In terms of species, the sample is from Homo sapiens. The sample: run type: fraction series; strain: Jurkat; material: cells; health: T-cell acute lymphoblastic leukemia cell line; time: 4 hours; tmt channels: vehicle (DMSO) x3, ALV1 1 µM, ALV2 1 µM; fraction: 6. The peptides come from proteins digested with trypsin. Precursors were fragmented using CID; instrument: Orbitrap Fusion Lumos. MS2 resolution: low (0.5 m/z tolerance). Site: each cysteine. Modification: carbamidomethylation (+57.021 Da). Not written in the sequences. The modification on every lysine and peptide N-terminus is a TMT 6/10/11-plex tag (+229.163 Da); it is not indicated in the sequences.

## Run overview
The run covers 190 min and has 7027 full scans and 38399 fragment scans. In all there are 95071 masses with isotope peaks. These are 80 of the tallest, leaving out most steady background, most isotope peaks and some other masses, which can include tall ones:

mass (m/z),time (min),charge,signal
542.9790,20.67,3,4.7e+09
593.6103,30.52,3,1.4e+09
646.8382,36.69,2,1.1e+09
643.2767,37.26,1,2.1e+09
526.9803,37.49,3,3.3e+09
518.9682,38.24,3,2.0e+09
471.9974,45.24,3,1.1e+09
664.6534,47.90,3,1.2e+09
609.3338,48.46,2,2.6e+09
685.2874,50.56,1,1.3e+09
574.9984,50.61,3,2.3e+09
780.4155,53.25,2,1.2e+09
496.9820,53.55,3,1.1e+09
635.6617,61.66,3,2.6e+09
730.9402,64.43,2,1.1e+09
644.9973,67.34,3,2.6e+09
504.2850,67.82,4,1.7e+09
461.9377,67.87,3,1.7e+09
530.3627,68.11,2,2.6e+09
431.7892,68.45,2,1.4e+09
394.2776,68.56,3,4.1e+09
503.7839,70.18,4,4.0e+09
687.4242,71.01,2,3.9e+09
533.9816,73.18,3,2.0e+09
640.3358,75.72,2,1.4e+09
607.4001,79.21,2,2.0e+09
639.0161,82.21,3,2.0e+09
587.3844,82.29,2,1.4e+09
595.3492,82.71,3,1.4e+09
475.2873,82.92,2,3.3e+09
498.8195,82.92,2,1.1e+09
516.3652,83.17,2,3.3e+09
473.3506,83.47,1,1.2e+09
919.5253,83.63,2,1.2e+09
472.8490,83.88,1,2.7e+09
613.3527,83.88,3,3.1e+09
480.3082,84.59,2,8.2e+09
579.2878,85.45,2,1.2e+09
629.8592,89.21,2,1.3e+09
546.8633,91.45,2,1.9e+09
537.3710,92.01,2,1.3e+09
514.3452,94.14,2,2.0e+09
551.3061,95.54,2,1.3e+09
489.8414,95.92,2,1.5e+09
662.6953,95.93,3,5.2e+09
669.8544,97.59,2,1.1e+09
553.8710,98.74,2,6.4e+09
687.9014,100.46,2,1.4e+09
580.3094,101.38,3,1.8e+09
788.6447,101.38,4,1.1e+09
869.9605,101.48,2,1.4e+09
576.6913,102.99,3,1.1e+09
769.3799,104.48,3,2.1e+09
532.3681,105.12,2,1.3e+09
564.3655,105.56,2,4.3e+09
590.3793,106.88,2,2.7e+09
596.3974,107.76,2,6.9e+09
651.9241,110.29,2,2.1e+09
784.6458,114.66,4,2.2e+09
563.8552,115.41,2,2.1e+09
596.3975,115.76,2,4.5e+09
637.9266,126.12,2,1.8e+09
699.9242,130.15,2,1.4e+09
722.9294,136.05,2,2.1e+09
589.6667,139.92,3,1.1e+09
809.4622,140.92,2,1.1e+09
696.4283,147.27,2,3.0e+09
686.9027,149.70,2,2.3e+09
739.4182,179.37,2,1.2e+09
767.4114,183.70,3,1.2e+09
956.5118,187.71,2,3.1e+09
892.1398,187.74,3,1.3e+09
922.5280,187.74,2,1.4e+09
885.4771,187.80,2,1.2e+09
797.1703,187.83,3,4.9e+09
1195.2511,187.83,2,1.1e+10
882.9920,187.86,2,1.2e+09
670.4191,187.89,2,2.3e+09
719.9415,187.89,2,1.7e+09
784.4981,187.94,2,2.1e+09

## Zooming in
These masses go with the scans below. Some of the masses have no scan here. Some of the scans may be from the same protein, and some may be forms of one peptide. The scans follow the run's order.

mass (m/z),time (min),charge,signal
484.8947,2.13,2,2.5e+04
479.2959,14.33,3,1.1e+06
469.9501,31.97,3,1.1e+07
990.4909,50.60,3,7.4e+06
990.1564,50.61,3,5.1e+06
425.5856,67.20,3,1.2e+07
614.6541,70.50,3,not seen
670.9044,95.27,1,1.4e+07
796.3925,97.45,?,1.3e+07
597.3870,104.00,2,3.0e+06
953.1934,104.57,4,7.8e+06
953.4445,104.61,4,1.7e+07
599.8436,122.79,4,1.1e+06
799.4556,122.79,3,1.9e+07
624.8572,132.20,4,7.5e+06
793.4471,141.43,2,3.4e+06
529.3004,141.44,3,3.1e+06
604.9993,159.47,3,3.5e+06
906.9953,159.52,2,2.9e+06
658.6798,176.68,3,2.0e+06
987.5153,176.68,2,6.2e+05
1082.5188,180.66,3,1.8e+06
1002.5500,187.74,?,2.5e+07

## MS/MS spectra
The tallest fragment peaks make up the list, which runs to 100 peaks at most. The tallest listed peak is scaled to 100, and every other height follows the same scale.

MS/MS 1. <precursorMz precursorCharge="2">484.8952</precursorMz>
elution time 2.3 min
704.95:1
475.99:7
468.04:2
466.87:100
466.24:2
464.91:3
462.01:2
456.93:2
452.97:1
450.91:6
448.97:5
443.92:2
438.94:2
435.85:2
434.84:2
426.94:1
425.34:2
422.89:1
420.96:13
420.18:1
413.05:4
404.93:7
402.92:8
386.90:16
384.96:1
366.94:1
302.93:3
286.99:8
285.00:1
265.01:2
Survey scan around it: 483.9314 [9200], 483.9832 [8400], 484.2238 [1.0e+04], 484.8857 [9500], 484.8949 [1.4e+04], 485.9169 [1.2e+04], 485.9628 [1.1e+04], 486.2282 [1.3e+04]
Matched peaks: none made
Putative peptide: not identified

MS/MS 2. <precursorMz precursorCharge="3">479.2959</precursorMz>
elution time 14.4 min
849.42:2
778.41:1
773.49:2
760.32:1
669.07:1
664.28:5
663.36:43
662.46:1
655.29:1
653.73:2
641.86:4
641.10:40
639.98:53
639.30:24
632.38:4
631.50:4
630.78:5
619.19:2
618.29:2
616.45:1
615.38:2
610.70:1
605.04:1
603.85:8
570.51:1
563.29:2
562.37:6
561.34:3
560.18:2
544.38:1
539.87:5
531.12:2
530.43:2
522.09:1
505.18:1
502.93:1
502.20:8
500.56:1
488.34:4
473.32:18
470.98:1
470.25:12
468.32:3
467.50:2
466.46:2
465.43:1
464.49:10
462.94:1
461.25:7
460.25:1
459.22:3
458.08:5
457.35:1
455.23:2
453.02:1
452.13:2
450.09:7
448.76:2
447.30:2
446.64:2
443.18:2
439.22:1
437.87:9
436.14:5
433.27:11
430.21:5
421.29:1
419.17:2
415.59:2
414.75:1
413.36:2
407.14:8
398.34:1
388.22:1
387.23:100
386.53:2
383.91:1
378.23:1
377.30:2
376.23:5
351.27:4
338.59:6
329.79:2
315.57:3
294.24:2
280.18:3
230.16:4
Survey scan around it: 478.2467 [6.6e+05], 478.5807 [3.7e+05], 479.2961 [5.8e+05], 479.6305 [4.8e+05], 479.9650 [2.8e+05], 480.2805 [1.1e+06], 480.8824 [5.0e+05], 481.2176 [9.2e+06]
Matched peaks: y(1) +K = 376.23, y(2) +G = 433.27, y(3) +E = 562.37, y(4) +T = 663.36, b(3) +KAD = 773.49, b(3) 2+ = 387.23, b(4) 2+ +T = 437.87, p-H2O 3+ = 473.32, y(3) isotope = 563.29, y(4) isotope = 664.28
Putative peptide: KADTEGK, probability 99%
Protein: Mediator of RNA polymerase II transcription subunit 1 (MED1, Q15648)

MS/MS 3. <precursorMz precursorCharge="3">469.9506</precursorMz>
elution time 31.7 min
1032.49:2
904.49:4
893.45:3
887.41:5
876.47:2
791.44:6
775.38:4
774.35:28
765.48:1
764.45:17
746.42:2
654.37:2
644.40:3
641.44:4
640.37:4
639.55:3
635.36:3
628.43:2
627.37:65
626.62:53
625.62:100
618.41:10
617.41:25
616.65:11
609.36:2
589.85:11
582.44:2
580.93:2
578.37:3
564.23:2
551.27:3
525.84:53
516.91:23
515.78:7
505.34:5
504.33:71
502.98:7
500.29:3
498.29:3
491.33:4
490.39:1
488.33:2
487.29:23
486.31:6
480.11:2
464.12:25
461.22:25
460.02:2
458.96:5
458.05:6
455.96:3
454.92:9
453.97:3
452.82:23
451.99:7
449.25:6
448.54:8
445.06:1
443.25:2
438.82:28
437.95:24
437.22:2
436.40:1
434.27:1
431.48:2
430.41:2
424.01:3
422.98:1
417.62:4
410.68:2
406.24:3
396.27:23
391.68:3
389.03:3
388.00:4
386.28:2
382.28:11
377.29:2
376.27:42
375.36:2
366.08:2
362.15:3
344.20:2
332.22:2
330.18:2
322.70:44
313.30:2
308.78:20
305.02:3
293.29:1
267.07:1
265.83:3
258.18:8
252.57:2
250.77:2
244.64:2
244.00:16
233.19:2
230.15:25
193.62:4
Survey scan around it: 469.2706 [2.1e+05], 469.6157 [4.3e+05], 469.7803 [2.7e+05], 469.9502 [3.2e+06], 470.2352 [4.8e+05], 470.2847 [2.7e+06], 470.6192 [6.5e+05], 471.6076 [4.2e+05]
Matched peaks: y(1) +K = 376.27, y(2) +Q = 504.33, y(3) +I = 617.41, y(4) +F = 764.45, y(5) +E = 893.45, b(2) 2+ +RE = 258.18, b(3) +E = 644.40, b(3) 2+ = 322.70, b(4) +F = 791.44, b(4) 2+ = 396.27, b(5) +I = 904.49, b(5) 2+ = 452.82, b(6) 2+ +Q = 516.91, y(2)-H2O = 486.31, b(2)-NH3 = 498.29, b(3)-NH3 = 627.37, b(4)-NH3 = 774.35, a(2) or y(2)-NH3 = 487.29, p-H2O 3+ = 464.12, y(1) isotope = 377.29, y(2) isotope = 505.34, y(3) isotope = 618.41, b(3)-NH3 isotope = 628.43, y(4) isotope = 765.48, b(4)-NH3 isotope = 775.38
Putative peptide: REEFIQK, probability 99%
Protein: Signal recognition particle receptor subunit alpha (SRPRA, P08240)

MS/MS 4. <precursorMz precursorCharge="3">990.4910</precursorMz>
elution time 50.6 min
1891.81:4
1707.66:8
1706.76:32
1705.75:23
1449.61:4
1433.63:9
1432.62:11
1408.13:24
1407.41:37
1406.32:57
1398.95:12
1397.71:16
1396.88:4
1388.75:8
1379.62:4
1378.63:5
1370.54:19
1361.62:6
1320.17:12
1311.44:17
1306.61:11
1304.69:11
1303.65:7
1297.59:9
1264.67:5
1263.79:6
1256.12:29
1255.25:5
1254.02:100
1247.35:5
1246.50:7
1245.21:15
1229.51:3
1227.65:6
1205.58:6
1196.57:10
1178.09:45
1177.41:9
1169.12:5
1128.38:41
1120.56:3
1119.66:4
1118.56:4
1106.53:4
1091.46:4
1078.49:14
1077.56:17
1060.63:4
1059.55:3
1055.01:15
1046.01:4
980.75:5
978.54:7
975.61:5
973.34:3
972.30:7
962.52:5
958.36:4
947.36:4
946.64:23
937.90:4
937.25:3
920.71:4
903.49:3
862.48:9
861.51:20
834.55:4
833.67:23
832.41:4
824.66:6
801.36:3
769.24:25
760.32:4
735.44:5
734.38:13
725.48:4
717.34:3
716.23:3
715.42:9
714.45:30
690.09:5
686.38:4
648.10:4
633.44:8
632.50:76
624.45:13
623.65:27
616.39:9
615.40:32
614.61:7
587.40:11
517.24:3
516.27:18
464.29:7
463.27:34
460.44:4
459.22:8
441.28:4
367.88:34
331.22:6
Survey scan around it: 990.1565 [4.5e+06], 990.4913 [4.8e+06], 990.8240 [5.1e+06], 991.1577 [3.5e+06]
Matched peaks: y(2) +SK = 463.27, y(4) +RD = 734.38, y(4) 2+ = 367.88, y(12) 2+ = 769.24, y(17) 2+ = 1055.01, y(18) 2+ +F = 1128.38, y(19) 2+ +V = 1178.09, y(20) 2+ +V = 1227.65, y(21) 2+ +G = 1256.12, y(22) 2+ +Q = 1320.17, b(1) +T = 331.22, b(2) +Q = 459.22, b(3) +G = 516.27, b(4) +V = 615.40, b(5) +V = 714.45, b(6) +F = 861.51, b(8) +ES = 1077.56, b(10) +PE = 1303.65, b(14) = 1705.75, b(20) 2+ = 1196.57, b(21) 2+ +D = 1254.02, b(22) 2+ +S = 1297.59, y(5)-NH3 = 832.41, y(6)-NH3 = 903.49, y(10)-H2O = 1361.62, y(15)-H2O 2+ = 937.90, y(17)-H2O 2+ = 1046.01, y(19)-H2O 2+ = 1169.12, b(2)-H2O = 441.28, b(8)-H2O = 1059.55, b(8)-NH3 = 1060.63, b(21)-H2O 2+ = 1245.21, a(4) = 587.40, a(5) = 686.38, a(7) = 962.52, b(11) or y(11)-H2O = 1432.62, y(2) isotope = 464.29, b(3) isotope = 517.24, b(4) isotope = 616.39, b(5) isotope = 715.42, y(4) isotope = 735.44, b(6) isotope = 862.48, b(8) isotope = 1078.49
Putative peptide: TQGVVFESPEESADQSQ(+0.98)ADRDSK, probability 50%; TQGVVFESPEESADQSQADRDSK picked at isotope +1, probability 30%; TQGVVFESPEESADQ(+0.98)SQADRDSK, probability 10%
Protein: 5' exonuclease Apollo (DCLRE1B, Q9H816)

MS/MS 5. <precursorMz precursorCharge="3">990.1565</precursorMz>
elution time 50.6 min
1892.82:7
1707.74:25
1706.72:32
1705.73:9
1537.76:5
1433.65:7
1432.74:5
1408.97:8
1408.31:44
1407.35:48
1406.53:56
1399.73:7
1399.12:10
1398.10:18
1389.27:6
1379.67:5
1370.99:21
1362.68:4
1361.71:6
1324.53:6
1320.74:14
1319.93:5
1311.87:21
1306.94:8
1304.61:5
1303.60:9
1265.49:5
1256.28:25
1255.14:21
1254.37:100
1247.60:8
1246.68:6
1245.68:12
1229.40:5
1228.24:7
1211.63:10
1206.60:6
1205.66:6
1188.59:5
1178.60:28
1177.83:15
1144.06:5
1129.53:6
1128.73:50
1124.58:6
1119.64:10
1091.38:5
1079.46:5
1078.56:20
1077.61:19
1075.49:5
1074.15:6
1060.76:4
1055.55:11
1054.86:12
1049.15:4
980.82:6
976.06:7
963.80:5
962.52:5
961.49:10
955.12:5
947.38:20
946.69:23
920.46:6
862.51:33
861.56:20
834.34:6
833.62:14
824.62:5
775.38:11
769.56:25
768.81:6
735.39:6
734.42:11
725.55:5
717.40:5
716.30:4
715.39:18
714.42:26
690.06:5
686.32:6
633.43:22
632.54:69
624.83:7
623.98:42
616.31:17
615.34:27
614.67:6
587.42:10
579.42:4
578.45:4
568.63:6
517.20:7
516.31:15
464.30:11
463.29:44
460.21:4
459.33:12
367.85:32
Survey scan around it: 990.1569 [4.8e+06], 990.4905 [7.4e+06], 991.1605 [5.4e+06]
Matched peaks: y(2) +SK = 463.29, y(3) +D = 578.45, y(4) +R = 734.42, y(4) 2+ = 367.85, y(6) +AD = 920.46, y(9) 2+ +QSQ = 632.54, y(10) 2+ +D = 690.06, y(11) 2+ +A = 725.55, y(12) 2+ +S = 768.81, y(13) 2+ +E = 833.62, y(15) 2+ +PE = 946.69, y(17) 2+ +ES = 1054.86, y(19) 2+ +VF = 1177.83, y(22) 2+ +QGV = 1319.93, b(2) +TQ = 459.33, b(3) +G = 516.31, b(4) +V = 615.34, b(5) +V = 714.42, b(6) +F = 861.56, b(8) +ES = 1077.61, b(10) +PE = 1303.60, b(11) +E = 1432.74, b(14) +SAD = 1705.73, y(9)-H2O = 1245.68, y(10)-NH3 = 1361.71, a(4) = 587.42, b(2) isotope = 460.21, y(2) isotope = 464.30, b(3) isotope = 517.20, y(4) isotope = 735.39, y(9)-H2O isotope = 1246.68, b(10) isotope = 1304.61, y(10)-NH3 isotope = 1362.68
Putative peptide: TQGVVFESPEESADQSQADRDSK, probability 99%
Protein: 5' exonuclease Apollo (DCLRE1B, Q9H816)

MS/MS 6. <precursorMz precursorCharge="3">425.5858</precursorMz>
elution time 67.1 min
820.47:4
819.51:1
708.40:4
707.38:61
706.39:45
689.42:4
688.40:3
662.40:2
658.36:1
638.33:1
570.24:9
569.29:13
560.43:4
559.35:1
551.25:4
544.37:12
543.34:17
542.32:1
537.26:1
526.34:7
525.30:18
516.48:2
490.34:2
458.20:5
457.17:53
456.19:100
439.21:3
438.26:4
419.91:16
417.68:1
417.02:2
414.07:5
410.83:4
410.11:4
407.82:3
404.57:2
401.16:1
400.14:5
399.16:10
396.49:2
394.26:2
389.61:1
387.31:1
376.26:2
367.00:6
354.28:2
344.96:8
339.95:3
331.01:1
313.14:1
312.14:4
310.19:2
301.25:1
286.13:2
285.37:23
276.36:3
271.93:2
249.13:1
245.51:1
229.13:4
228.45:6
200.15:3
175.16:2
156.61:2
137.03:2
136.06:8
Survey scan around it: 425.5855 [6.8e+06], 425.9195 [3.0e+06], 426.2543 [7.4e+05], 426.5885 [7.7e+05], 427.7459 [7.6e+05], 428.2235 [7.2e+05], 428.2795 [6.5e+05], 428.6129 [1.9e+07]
Matched peaks: y(1) +R = 175.16, y(2) +H = 312.14, y(3) +S = 399.16, y(3) 2+ = 200.15, y(4) +G = 456.19, y(5) +I = 569.29, y(5) 2+ = 285.37, b(3) +ILS = 543.34, b(4) +Y = 706.39, b(3)-H2O = 525.30, b(4)-H2O = 688.40, p-H2O 3+ = 419.91, Imm-Y = 136.06, b(3)-H2O isotope = 526.34
Putative peptide: ILSYIGSHR, probability 99%
Protein: E1A-binding protein p400 (EP400, Q96L91)

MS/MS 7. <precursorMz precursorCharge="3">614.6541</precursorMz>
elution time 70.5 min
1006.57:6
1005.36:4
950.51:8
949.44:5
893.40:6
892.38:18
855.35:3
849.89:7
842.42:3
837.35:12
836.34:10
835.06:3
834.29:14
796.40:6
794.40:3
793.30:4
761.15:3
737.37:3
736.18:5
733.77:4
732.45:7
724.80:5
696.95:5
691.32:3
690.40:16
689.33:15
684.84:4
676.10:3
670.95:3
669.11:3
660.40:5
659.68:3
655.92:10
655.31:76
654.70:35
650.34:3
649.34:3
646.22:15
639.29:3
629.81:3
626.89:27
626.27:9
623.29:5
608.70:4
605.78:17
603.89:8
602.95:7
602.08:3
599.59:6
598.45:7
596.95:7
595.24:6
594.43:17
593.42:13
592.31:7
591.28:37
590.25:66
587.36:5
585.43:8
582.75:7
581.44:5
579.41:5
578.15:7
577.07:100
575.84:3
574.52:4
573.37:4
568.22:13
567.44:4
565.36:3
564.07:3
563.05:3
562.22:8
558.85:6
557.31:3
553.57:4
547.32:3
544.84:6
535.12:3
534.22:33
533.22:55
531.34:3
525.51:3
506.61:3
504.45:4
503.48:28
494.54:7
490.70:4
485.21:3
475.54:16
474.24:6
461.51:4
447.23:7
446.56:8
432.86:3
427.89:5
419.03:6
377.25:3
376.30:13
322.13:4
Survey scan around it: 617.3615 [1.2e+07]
Matched peaks: y(2) +FR = 322.13, y(4) +PN = 533.22, y(5) +G = 590.25, y(6) +V = 689.33, y(7) +M(+15.99) = 836.34, y(8) +L = 949.44, y(8) 2+ = 475.54, b(4) = 562.22, b(5) +S = 649.34, b(7) +SG = 793.30, b(8) +V = 892.38, b(8) 2+ = 446.56, b(9) 2+ +L = 503.48, b(10) 2+ +M(+15.99) = 577.07, b(11) 2+ +V = 626.27, b(12) 2+ +G = 655.31, b(15) 2+ +PNF = 834.29, b(10)-H2O 2+ or b(10)-NH3 2+ = 568.22, b(4) isotope = 563.05, b(7) isotope = 794.40, b(8) isotope = 893.40
Putative peptide: SSGTSSGVLM(+15.99)VGPNFR picked at isotope +1, probability 99%
Protein: Casein kinase I isoform gamma-2 (CSNK1G2, P78368)

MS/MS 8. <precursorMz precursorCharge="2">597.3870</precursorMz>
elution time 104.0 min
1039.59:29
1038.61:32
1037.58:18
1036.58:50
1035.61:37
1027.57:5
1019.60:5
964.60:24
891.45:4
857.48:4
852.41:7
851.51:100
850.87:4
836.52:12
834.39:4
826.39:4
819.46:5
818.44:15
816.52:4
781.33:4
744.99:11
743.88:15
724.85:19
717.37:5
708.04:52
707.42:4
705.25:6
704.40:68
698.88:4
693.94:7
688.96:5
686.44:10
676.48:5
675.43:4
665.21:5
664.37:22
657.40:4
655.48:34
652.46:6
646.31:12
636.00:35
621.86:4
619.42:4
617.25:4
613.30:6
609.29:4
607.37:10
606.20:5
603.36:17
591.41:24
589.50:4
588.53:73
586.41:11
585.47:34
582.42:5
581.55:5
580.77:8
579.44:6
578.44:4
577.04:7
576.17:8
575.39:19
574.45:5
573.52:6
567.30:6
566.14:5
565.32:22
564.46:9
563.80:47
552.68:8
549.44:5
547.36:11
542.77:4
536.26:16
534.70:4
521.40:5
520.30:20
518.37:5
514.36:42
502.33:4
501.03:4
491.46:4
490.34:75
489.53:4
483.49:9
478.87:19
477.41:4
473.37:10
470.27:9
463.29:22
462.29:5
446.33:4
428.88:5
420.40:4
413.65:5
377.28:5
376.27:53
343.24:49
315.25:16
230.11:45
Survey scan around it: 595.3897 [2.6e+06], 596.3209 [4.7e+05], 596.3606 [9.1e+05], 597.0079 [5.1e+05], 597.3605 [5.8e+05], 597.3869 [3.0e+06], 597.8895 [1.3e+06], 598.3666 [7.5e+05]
Matched peaks: y(1) +K = 376.27, y(2) +S = 463.29, y(3) +G = 520.30, y(4) +A = 591.41, y(5) +I = 704.40, y(6) +F = 851.51, b(1) +I = 343.24, b(2) +F = 490.34, b(3) +I = 603.36, b(6) +AGS = 818.44, y(2)-NH3 = 446.33, y(3)-H2O = 502.33, y(5)-H2O = 686.44, b(3)-H2O = 585.47, a(1) = 315.25, a(2) = 462.29, a(3) = 575.39, p-H2O 2+ = 588.53, y(1) isotope = 377.28, b(2) isotope = 491.46, y(3) isotope = 521.40, b(3)-H2O isotope = 586.41, y(5) isotope = 705.25, b(6) isotope = 819.46, y(6) isotope = 852.41
Putative peptide: IFIAGSK, probability 98%
Protein: Mitogen-activated protein kinase kinase kinase 14 (MAP3K14, Q99558)

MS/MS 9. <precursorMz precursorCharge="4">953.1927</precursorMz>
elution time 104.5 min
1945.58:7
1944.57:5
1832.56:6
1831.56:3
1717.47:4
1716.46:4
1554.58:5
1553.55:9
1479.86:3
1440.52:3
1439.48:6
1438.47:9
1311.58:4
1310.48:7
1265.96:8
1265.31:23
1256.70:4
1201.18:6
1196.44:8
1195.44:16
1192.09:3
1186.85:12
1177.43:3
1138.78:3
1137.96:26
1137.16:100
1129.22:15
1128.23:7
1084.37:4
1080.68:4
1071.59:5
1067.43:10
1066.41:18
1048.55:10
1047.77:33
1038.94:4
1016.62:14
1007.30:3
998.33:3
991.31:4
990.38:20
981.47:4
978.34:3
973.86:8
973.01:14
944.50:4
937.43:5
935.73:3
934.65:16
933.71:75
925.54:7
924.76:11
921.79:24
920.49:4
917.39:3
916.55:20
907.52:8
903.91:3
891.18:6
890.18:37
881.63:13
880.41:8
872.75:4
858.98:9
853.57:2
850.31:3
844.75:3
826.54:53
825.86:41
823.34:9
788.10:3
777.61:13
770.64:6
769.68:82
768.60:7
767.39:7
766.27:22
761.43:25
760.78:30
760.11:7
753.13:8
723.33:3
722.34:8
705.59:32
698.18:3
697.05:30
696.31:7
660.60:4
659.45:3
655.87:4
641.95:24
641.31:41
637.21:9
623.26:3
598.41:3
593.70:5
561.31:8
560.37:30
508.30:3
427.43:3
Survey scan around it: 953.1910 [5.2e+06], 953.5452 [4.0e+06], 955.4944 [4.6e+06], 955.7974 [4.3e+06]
Matched peaks: y(3) +PSK = 560.37, y(4) +V = 659.45, y(6) +GH = 853.57, y(11) 2+ = 705.59, y(12) 2+ +Q = 769.68, y(13) 2+ +L = 825.86, y(14) 2+ +Q = 890.18, y(15) 2+ +S = 933.71, y(16) 2+ +L = 990.38, y(17) 2+ +D = 1047.77, y(18) 2+ +Y = 1129.22, y(18) 3+ = 753.13, y(19) 2+ +D = 1186.85, b(2) +YD = 508.30, b(3) +E = 637.21, b(4) +E = 766.27, b(5) +G = 823.34, b(6) +G = 880.41, b(7) +G = 937.43, b(8) +E = 1066.41, b(9) +E = 1195.44, b(10) +D = 1310.48, b(11) +Q = 1438.47, b(12) +D = 1553.55, b(13) +Y = 1716.46, b(13) 2+ = 858.98, b(14) +D = 1831.56, b(14) 2+ = 916.55, b(15) +L = 1944.57, b(15) 2+ = 973.01, b(16) 2+ +S = 1016.62, b(18) 2+ +QL = 1137.16, b(19) 2+ +Q = 1201.18, b(20) 2+ +Q = 1265.31, b(19)-H2O 2+ = 1192.09, y(10) 2+ or y(4)-H2O = 641.31, y(3) isotope = 561.31, b(4) isotope = 767.39, b(8) isotope = 1067.43, b(9) isotope = 1196.44, b(10) isotope = 1311.58, b(11) isotope = 1439.48, b(12) isotope = 1554.58, b(13) isotope = 1717.47, b(15) isotope = 1945.58
Putative peptide: YDEEGGGEEDQDYDLSQLQQPEAMGHVPSK, probability 99%
Protein: Cadherin-4 (CDH4, P55283)

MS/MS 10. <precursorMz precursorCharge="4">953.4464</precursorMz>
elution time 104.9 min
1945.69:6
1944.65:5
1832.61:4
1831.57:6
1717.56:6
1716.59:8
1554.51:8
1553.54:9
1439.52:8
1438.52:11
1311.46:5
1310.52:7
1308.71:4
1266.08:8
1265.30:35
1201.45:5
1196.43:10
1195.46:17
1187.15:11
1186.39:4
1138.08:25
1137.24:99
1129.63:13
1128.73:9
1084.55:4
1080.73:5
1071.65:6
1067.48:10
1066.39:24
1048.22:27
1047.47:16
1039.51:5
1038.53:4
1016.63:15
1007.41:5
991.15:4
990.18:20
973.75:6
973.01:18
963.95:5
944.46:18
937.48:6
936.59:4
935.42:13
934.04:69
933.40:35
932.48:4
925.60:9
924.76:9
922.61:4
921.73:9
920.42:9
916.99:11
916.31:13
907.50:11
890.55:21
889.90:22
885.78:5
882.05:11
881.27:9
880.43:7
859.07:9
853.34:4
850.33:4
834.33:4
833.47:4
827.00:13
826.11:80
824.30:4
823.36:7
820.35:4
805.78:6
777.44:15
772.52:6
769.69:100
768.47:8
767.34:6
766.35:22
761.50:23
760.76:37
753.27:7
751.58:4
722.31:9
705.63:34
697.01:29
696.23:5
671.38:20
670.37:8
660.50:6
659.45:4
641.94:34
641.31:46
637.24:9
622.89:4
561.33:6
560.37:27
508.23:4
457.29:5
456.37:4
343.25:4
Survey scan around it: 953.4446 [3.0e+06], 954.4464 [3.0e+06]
Matched peaks: y(3) +PSK = 560.37, y(4) +V = 659.45, y(6) +GH = 853.34, y(11) 2+ = 705.63, y(12) 2+ +Q = 769.69, y(13) 2+ +L = 826.11, y(14) 2+ +Q = 889.90, y(15) 2+ +S = 933.40, y(15) 3+ = 622.89, y(16) 2+ +L = 990.18, y(16) 3+ = 660.50, y(17) 2+ +D = 1047.47, y(18) 3+ +Y = 753.27, b(2) +YD = 508.23, b(3) +E = 637.24, b(4) +E = 766.35, b(5) +G = 823.36, b(6) +G = 880.43, b(7) +G = 937.48, b(8) +E = 1066.39, b(9) +E = 1195.46, b(10) +D = 1310.52, b(11) +Q = 1438.52, b(12) +D = 1553.54, b(12) 2+ = 777.44, b(13) +Y = 1716.59, b(13) 2+ = 859.07, b(14) +D = 1831.57, b(14) 2+ = 916.31, b(15) +L = 1944.65, b(15) 2+ = 973.01, b(16) 2+ +S = 1016.63, b(18) 2+ +QL = 1137.24, b(20) 2+ +QQ = 1265.30, b(15)-H2O 2+ = 963.95, b(16)-H2O 2+ = 1007.41, b(17)-H2O 2+ = 1071.65, y(10) 2+ or y(4)-H2O = 641.31, y(3) isotope = 561.33, b(4) isotope = 767.34, b(5) isotope = 824.30, b(8) isotope = 1067.48, b(9) isotope = 1196.43, b(10) isotope = 1311.46, b(11) isotope = 1439.52, b(12) isotope = 1554.51, b(13) isotope = 1717.56, b(14) isotope = 1832.61, b(15) isotope = 1945.69
Putative peptide: YDEEGGGEEDQDYDLSQLQQPEAMGHVPSK picked at isotope +1, probability 90%
Protein: Cadherin-4 (CDH4, P55283)

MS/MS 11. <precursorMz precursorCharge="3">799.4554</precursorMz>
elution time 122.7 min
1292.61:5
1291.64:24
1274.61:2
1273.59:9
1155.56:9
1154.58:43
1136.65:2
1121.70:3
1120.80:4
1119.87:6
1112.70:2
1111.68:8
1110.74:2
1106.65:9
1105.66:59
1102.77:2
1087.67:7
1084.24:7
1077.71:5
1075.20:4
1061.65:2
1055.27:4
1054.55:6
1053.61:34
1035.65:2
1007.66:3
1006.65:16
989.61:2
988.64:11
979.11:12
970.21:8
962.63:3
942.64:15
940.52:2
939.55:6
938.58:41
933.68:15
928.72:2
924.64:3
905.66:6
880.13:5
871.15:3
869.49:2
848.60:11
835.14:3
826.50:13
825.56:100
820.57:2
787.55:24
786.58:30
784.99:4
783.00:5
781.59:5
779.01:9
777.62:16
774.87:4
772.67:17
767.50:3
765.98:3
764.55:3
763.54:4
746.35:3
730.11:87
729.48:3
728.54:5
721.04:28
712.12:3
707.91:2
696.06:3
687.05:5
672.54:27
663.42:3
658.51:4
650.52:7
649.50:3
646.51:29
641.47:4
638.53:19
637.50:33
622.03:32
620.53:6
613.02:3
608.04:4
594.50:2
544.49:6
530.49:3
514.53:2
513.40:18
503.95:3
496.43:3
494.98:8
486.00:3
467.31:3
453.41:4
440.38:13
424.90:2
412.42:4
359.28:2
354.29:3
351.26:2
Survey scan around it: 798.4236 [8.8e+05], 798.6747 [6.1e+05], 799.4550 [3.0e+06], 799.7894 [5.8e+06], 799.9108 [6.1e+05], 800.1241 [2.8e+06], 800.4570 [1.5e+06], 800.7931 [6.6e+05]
Matched peaks: y(4) = 513.40, y(5) +Q = 641.47, y(6) +S = 728.54, y(7) +P = 825.56, y(8) +L = 938.58, y(9) +D = 1053.61, y(10) +T = 1154.58, y(11) +H = 1291.64, y(11) 2+ = 646.51, y(12) 2+ +V = 696.06, y(16) 2+ = 880.13, y(18) 2+ +PT = 979.11, b(2) +PL = 440.38, b(6) = 848.60, b(7) +G = 905.66, b(8) +T = 1006.65, b(9) +V = 1105.66, b(10) 2+ +H = 622.03, b(11) 2+ +T = 672.54, b(12) 2+ +D = 730.11, b(13) 2+ +L = 786.58, b(14) 2+ +P = 835.14, b(16) 2+ +SQ = 942.64, b(19) 2+ +PQL = 1111.68, y(11)-H2O 2+ = 637.50, b(8)-H2O = 988.64, b(9)-H2O = 1087.67, b(12)-H2O 2+ = 721.04, b(13)-H2O 2+ = 777.62, b(16)-H2O 2+ = 933.68, a(2) = 412.42, y(4) isotope = 514.53, y(6) isotope = 729.48, y(7) isotope = 826.50, y(8) isotope = 939.55, b(8)-H2O isotope = 989.61, b(8) isotope = 1007.66, y(9) isotope = 1054.55, b(9) isotope = 1106.65, y(10) isotope = 1155.56, y(11) isotope = 1292.61
Putative peptide: PLPTPIGTVHTDLPSQPQLR, probability 99%
Protein: Casein kinase I isoform gamma-2 (CSNK1G2, P78368)

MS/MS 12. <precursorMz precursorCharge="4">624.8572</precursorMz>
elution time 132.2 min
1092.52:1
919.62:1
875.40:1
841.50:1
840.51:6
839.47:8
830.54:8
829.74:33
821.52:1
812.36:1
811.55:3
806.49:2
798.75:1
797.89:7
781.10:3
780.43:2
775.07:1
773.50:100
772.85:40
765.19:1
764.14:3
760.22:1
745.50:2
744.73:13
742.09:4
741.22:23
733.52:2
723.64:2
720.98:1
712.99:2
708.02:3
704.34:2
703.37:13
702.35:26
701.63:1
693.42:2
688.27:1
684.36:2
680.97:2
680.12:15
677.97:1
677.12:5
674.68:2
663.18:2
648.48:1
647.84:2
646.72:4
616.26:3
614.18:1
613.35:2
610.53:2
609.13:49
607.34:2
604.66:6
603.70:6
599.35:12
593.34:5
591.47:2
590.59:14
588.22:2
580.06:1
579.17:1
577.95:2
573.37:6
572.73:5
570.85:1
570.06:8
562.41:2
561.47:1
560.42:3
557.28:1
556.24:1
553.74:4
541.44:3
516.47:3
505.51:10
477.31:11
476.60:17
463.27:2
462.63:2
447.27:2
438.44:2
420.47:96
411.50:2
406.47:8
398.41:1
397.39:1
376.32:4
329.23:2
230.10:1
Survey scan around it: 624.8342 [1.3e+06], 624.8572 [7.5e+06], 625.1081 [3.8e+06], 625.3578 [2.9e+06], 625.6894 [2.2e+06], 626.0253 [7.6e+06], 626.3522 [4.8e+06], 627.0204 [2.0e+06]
Matched peaks: y(1) +K = 376.32, y(3) +LA = 560.42, y(7) 2+ = 516.47, y(10) 2+ +DVL = 680.12, y(11) 2+ +E = 744.73, y(12) 2+ +G = 772.85, y(13) 2+ +I = 829.74, y(14) 3+ +H = 599.35, b(3) +VFP = 573.37, b(4) +E = 702.35, b(5) +H = 839.47, b(5) 2+ = 420.47, b(7) 2+ +IG = 505.51, b(8) 2+ +E = 570.06, b(10) 2+ +DV = 677.12, b(11) 2+ +L = 733.52, b(6) 2+ or b(2) = 476.60, y(3) isotope = 561.47, b(4) isotope = 703.37, b(5) isotope = 840.51
Putative peptide: VFPEHIGEDVLRPAM(+15.99)LAK, probability 99%
Protein: KIF-binding protein (KIFBP, Q96EK5)

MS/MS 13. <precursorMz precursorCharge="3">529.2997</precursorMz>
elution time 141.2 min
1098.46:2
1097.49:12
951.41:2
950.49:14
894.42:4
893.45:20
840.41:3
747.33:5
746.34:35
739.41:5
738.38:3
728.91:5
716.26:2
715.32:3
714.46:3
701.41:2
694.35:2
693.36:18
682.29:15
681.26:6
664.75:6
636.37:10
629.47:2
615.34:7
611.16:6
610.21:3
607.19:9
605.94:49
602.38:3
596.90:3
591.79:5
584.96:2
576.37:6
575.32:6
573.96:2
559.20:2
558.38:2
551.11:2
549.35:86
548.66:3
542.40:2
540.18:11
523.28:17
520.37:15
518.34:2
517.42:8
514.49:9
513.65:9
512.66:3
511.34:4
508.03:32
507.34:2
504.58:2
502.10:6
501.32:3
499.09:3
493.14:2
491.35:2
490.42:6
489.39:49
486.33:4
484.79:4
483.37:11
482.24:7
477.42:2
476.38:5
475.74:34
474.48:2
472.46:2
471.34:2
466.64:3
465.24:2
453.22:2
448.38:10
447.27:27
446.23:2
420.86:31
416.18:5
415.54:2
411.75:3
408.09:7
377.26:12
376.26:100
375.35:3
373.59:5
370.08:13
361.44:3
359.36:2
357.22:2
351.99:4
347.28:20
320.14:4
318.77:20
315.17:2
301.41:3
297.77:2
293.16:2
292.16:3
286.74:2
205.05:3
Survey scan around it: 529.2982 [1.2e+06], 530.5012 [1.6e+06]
Matched peaks: y(1) +K = 376.26, y(2) +L = 489.39, y(3) +M(+15.99) = 636.37, y(3) 2+ = 318.77, y(4) +G = 693.36, y(4) 2+ = 347.28, y(5) +F = 840.41, y(5) 2+ = 420.86, y(6) 2+ +M = 486.33, b(3) +GTL = 501.32, b(5) +GG = 615.34, b(6) +M = 746.34, b(7) +F = 893.45, b(7) 2+ = 447.27, b(8) +G = 950.49, b(8) 2+ = 475.74, b(9) +M(+15.99) = 1097.49, b(9) 2+ = 549.35, b(10) 2+ +L = 605.94, b(3)-H2O = 483.37, b(9)-H2O 2+ or b(4)-H2O = 540.18, p-H2O 3+ = 523.28, y(1) isotope = 377.26, y(2) isotope = 490.42, y(4) isotope = 694.35, b(6) isotope = 747.33, b(7) isotope = 894.42, b(8) isotope = 951.41, b(9) isotope = 1098.46
Putative peptide: GTLGGMFGM(+15.99)LK, probability 99%
Protein: Signal recognition particle receptor subunit alpha (SRPRA, P08240)

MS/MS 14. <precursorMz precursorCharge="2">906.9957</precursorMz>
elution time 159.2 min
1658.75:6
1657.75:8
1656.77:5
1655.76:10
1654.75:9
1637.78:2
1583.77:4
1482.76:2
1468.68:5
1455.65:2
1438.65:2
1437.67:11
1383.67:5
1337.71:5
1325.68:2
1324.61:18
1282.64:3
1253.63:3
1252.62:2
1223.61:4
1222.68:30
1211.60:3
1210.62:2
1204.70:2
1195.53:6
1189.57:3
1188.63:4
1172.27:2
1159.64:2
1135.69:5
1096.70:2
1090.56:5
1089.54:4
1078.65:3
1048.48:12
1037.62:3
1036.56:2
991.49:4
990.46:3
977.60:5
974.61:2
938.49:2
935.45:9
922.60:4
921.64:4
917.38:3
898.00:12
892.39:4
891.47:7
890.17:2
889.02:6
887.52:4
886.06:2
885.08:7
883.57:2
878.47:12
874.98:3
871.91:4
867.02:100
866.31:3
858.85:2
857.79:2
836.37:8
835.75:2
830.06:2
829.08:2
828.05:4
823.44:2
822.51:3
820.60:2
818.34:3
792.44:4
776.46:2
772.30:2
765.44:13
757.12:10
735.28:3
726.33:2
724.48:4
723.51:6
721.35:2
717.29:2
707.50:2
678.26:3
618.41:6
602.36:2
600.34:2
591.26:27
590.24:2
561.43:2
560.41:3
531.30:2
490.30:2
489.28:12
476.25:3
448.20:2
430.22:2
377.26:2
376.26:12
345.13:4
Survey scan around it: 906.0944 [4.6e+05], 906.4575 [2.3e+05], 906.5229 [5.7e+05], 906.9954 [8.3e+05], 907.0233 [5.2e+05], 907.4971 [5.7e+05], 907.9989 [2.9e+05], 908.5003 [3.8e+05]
Matched peaks: y(1) +K = 376.26, y(2) +I = 489.28, y(3) +E = 618.41, y(4) +F = 765.44, y(5) +L = 878.47, y(6) +V = 977.60, y(7) +T = 1078.65, y(8) +G = 1135.69, y(9) +S = 1222.68, y(10) +D = 1337.71, y(11) +M = 1468.68, b(1) +D = 345.13, b(2) +M = 476.25, b(3) +D = 591.26, b(4) +S = 678.26, b(5) +G = 735.28, b(6) +T = 836.37, b(7) +V = 935.45, b(8) +L = 1048.48, b(9) +F = 1195.53, b(10) +E = 1324.61, b(11) +I = 1437.67, y(9)-H2O = 1204.70, b(5)-H2O = 717.29, b(6)-H2O = 818.34, b(7)-H2O = 917.38, a(2) = 448.20, p-H2O 2+ = 898.00, y(1) isotope = 377.26, y(2) isotope = 490.30, y(9) isotope = 1223.61, b(10) isotope = 1325.68, b(11) isotope = 1438.65
Putative peptide: DMDSGTVLFEIK, probability 99%
Protein: Protein unc-119 homolog A (UNC119, Q13432)

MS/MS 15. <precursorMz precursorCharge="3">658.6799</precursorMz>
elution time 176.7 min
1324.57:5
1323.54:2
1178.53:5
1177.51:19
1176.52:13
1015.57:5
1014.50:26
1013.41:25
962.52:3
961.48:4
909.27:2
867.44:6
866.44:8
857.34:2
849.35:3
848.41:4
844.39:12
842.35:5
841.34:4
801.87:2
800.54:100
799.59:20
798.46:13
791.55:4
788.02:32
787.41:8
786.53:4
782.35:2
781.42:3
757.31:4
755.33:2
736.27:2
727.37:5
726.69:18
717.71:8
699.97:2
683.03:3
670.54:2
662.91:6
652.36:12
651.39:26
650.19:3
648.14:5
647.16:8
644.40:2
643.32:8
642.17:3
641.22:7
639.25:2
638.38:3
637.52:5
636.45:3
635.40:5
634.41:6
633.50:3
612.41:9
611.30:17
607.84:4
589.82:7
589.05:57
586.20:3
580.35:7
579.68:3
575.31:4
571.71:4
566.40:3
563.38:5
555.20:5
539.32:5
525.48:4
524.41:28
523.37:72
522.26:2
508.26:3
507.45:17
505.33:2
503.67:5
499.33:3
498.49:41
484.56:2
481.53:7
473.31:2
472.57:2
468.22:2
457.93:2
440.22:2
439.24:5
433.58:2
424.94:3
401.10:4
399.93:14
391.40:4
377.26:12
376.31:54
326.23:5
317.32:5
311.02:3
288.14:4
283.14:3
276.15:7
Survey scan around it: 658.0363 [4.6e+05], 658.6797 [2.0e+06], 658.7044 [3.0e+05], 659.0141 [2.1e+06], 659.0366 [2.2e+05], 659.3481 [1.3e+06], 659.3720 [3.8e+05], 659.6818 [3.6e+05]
Matched peaks: y(1) +K = 376.31, y(2) +F = 523.37, y(3) +Q = 651.39, y(4) +F = 798.46, y(4) 2+ = 399.93, y(5) +Y = 961.48, b(3) +AM(+15.99)Y = 611.30, b(6) +PGT = 866.44, b(7) +F = 1013.41, b(7) 2+ = 507.45, b(8) +Y = 1176.52, b(8) 2+ = 589.05, b(9) +F = 1323.54, b(10) 2+ +Q = 726.69, y(2)-H2O = 505.33, y(4)-NH3 = 781.42, b(6)-H2O = 848.41, b(7)-H2O 2+ = 498.49, y(1) isotope = 377.26, y(2) isotope = 524.41, b(3) isotope = 612.41, y(3) isotope = 652.36, y(4)-NH3 isotope = 782.35, b(6)-H2O isotope = 849.35
Putative peptide: AM(+15.99)YPGTFYFQFK, probability 99%
Protein: DNA dC->dU-editing enzyme APOBEC-3C (APOBEC3C, Q9NRW3)

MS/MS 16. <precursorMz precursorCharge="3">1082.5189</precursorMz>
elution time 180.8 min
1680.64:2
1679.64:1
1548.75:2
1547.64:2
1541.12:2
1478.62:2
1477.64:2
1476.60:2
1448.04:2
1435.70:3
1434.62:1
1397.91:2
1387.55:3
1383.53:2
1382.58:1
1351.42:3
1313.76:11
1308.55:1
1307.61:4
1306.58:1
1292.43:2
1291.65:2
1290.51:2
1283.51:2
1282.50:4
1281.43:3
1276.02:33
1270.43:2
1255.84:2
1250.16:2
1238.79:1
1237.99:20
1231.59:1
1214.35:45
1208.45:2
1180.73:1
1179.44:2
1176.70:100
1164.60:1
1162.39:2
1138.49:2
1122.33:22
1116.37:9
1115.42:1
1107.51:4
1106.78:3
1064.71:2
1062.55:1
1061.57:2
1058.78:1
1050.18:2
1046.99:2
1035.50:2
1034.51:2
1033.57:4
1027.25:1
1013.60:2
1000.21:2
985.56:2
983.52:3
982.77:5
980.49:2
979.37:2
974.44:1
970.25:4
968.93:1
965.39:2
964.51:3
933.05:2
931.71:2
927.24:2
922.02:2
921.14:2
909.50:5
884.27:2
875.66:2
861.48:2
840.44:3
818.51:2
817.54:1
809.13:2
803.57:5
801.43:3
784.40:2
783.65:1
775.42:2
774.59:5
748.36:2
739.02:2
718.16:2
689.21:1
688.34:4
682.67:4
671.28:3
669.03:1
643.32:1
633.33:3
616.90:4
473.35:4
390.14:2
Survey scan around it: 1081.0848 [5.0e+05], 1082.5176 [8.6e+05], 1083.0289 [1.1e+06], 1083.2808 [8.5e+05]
Matched peaks: y(2) +PK = 473.35, y(3) +C = 633.33, y(4) +D = 748.36, y(19) 2+ = 1214.35, b(4) = 688.34, b(9) = 1307.61, b(11) +GL = 1477.64, b(14) 2+ +AMY = 922.02, b(4)-NH3 = 671.28, b(4) isotope = 689.21, b(9) isotope = 1308.55, b(11) isotope = 1478.62
Putative peptide: MN(+0.98)DPEYQAQGLAMYLQENGIDCPK picked at isotope +1, probability 55%; MNDPEYQAQGLAMYLQEN(+0.98)GIDCPK picked at isotope +1, probability 30%
Protein: E3 ubiquitin-protein ligase RNF31 (RNF31, Q96EP0)

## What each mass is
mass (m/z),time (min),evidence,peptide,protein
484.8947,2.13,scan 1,unlabelled,-
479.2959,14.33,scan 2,KADTEGK,MED1
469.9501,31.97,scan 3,REEFIQK,SRPRA
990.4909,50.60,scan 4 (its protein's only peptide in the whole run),TQGVVFESPEESADQSQ(+0.98)ADRDSK (uncertain),DCLRE1B (rests on one peptide)
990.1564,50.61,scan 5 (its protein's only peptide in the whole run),TQGVVFESPEESADQSQADRDSK,DCLRE1B (rests on one peptide)
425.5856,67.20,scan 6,ILSYIGSHR,EP400
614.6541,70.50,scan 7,SSGTSSGVLM(+15.99)VGPNFR picked at isotope +1,CSNK1G2
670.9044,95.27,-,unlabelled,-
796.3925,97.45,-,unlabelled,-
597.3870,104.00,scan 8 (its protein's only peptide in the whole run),IFIAGSK,MAP3K14 (rests on one peptide)
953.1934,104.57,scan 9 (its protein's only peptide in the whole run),YDEEGGGEEDQDYDLSQLQQPEAMGHVPSK,CDH4 (rests on one peptide)
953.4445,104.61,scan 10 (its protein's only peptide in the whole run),YDEEGGGEEDQDYDLSQLQQPEAMGHVPSK picked at isotope +1,CDH4 (rests on one peptide)
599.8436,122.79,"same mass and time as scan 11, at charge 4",PLPTPIGTVHTDLPSQPQLR,CSNK1G2
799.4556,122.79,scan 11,PLPTPIGTVHTDLPSQPQLR,CSNK1G2
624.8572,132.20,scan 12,VFPEHIGEDVLRPAM(+15.99)LAK,KIFBP
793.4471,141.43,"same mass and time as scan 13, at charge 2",GTLGGMFGM(+15.99)LK,SRPRA
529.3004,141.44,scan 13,GTLGGMFGM(+15.99)LK,SRPRA
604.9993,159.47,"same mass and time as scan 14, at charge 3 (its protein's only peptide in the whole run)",DMDSGTVLFEIK,UNC119 (rests on one peptide)
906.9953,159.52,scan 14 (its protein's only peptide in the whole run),DMDSGTVLFEIK,UNC119 (rests on one peptide)
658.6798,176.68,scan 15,AM(+15.99)YPGTFYFQFK,APOBEC3C
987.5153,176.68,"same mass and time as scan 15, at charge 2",AM(+15.99)YPGTFYFQFK,APOBEC3C
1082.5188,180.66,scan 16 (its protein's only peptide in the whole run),MN(+0.98)DPEYQAQGLAMYLQENGIDCPK picked at isotope +1 (uncertain),RNF31 (rests on one peptide)
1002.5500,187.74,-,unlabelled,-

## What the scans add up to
- Scans 3 and 13: 2 peptides of Signal recognition particle receptor subunit alpha (SRPRA, P08240). These scans cover residues 214-220 and 315-325 of its 638 residues.
- Scans 7 and 11: 2 peptides of Casein kinase I isoform gamma-2 (CSNK1G2, P78368). These scans cover residues 32-47 and 333-352 of its 415 residues.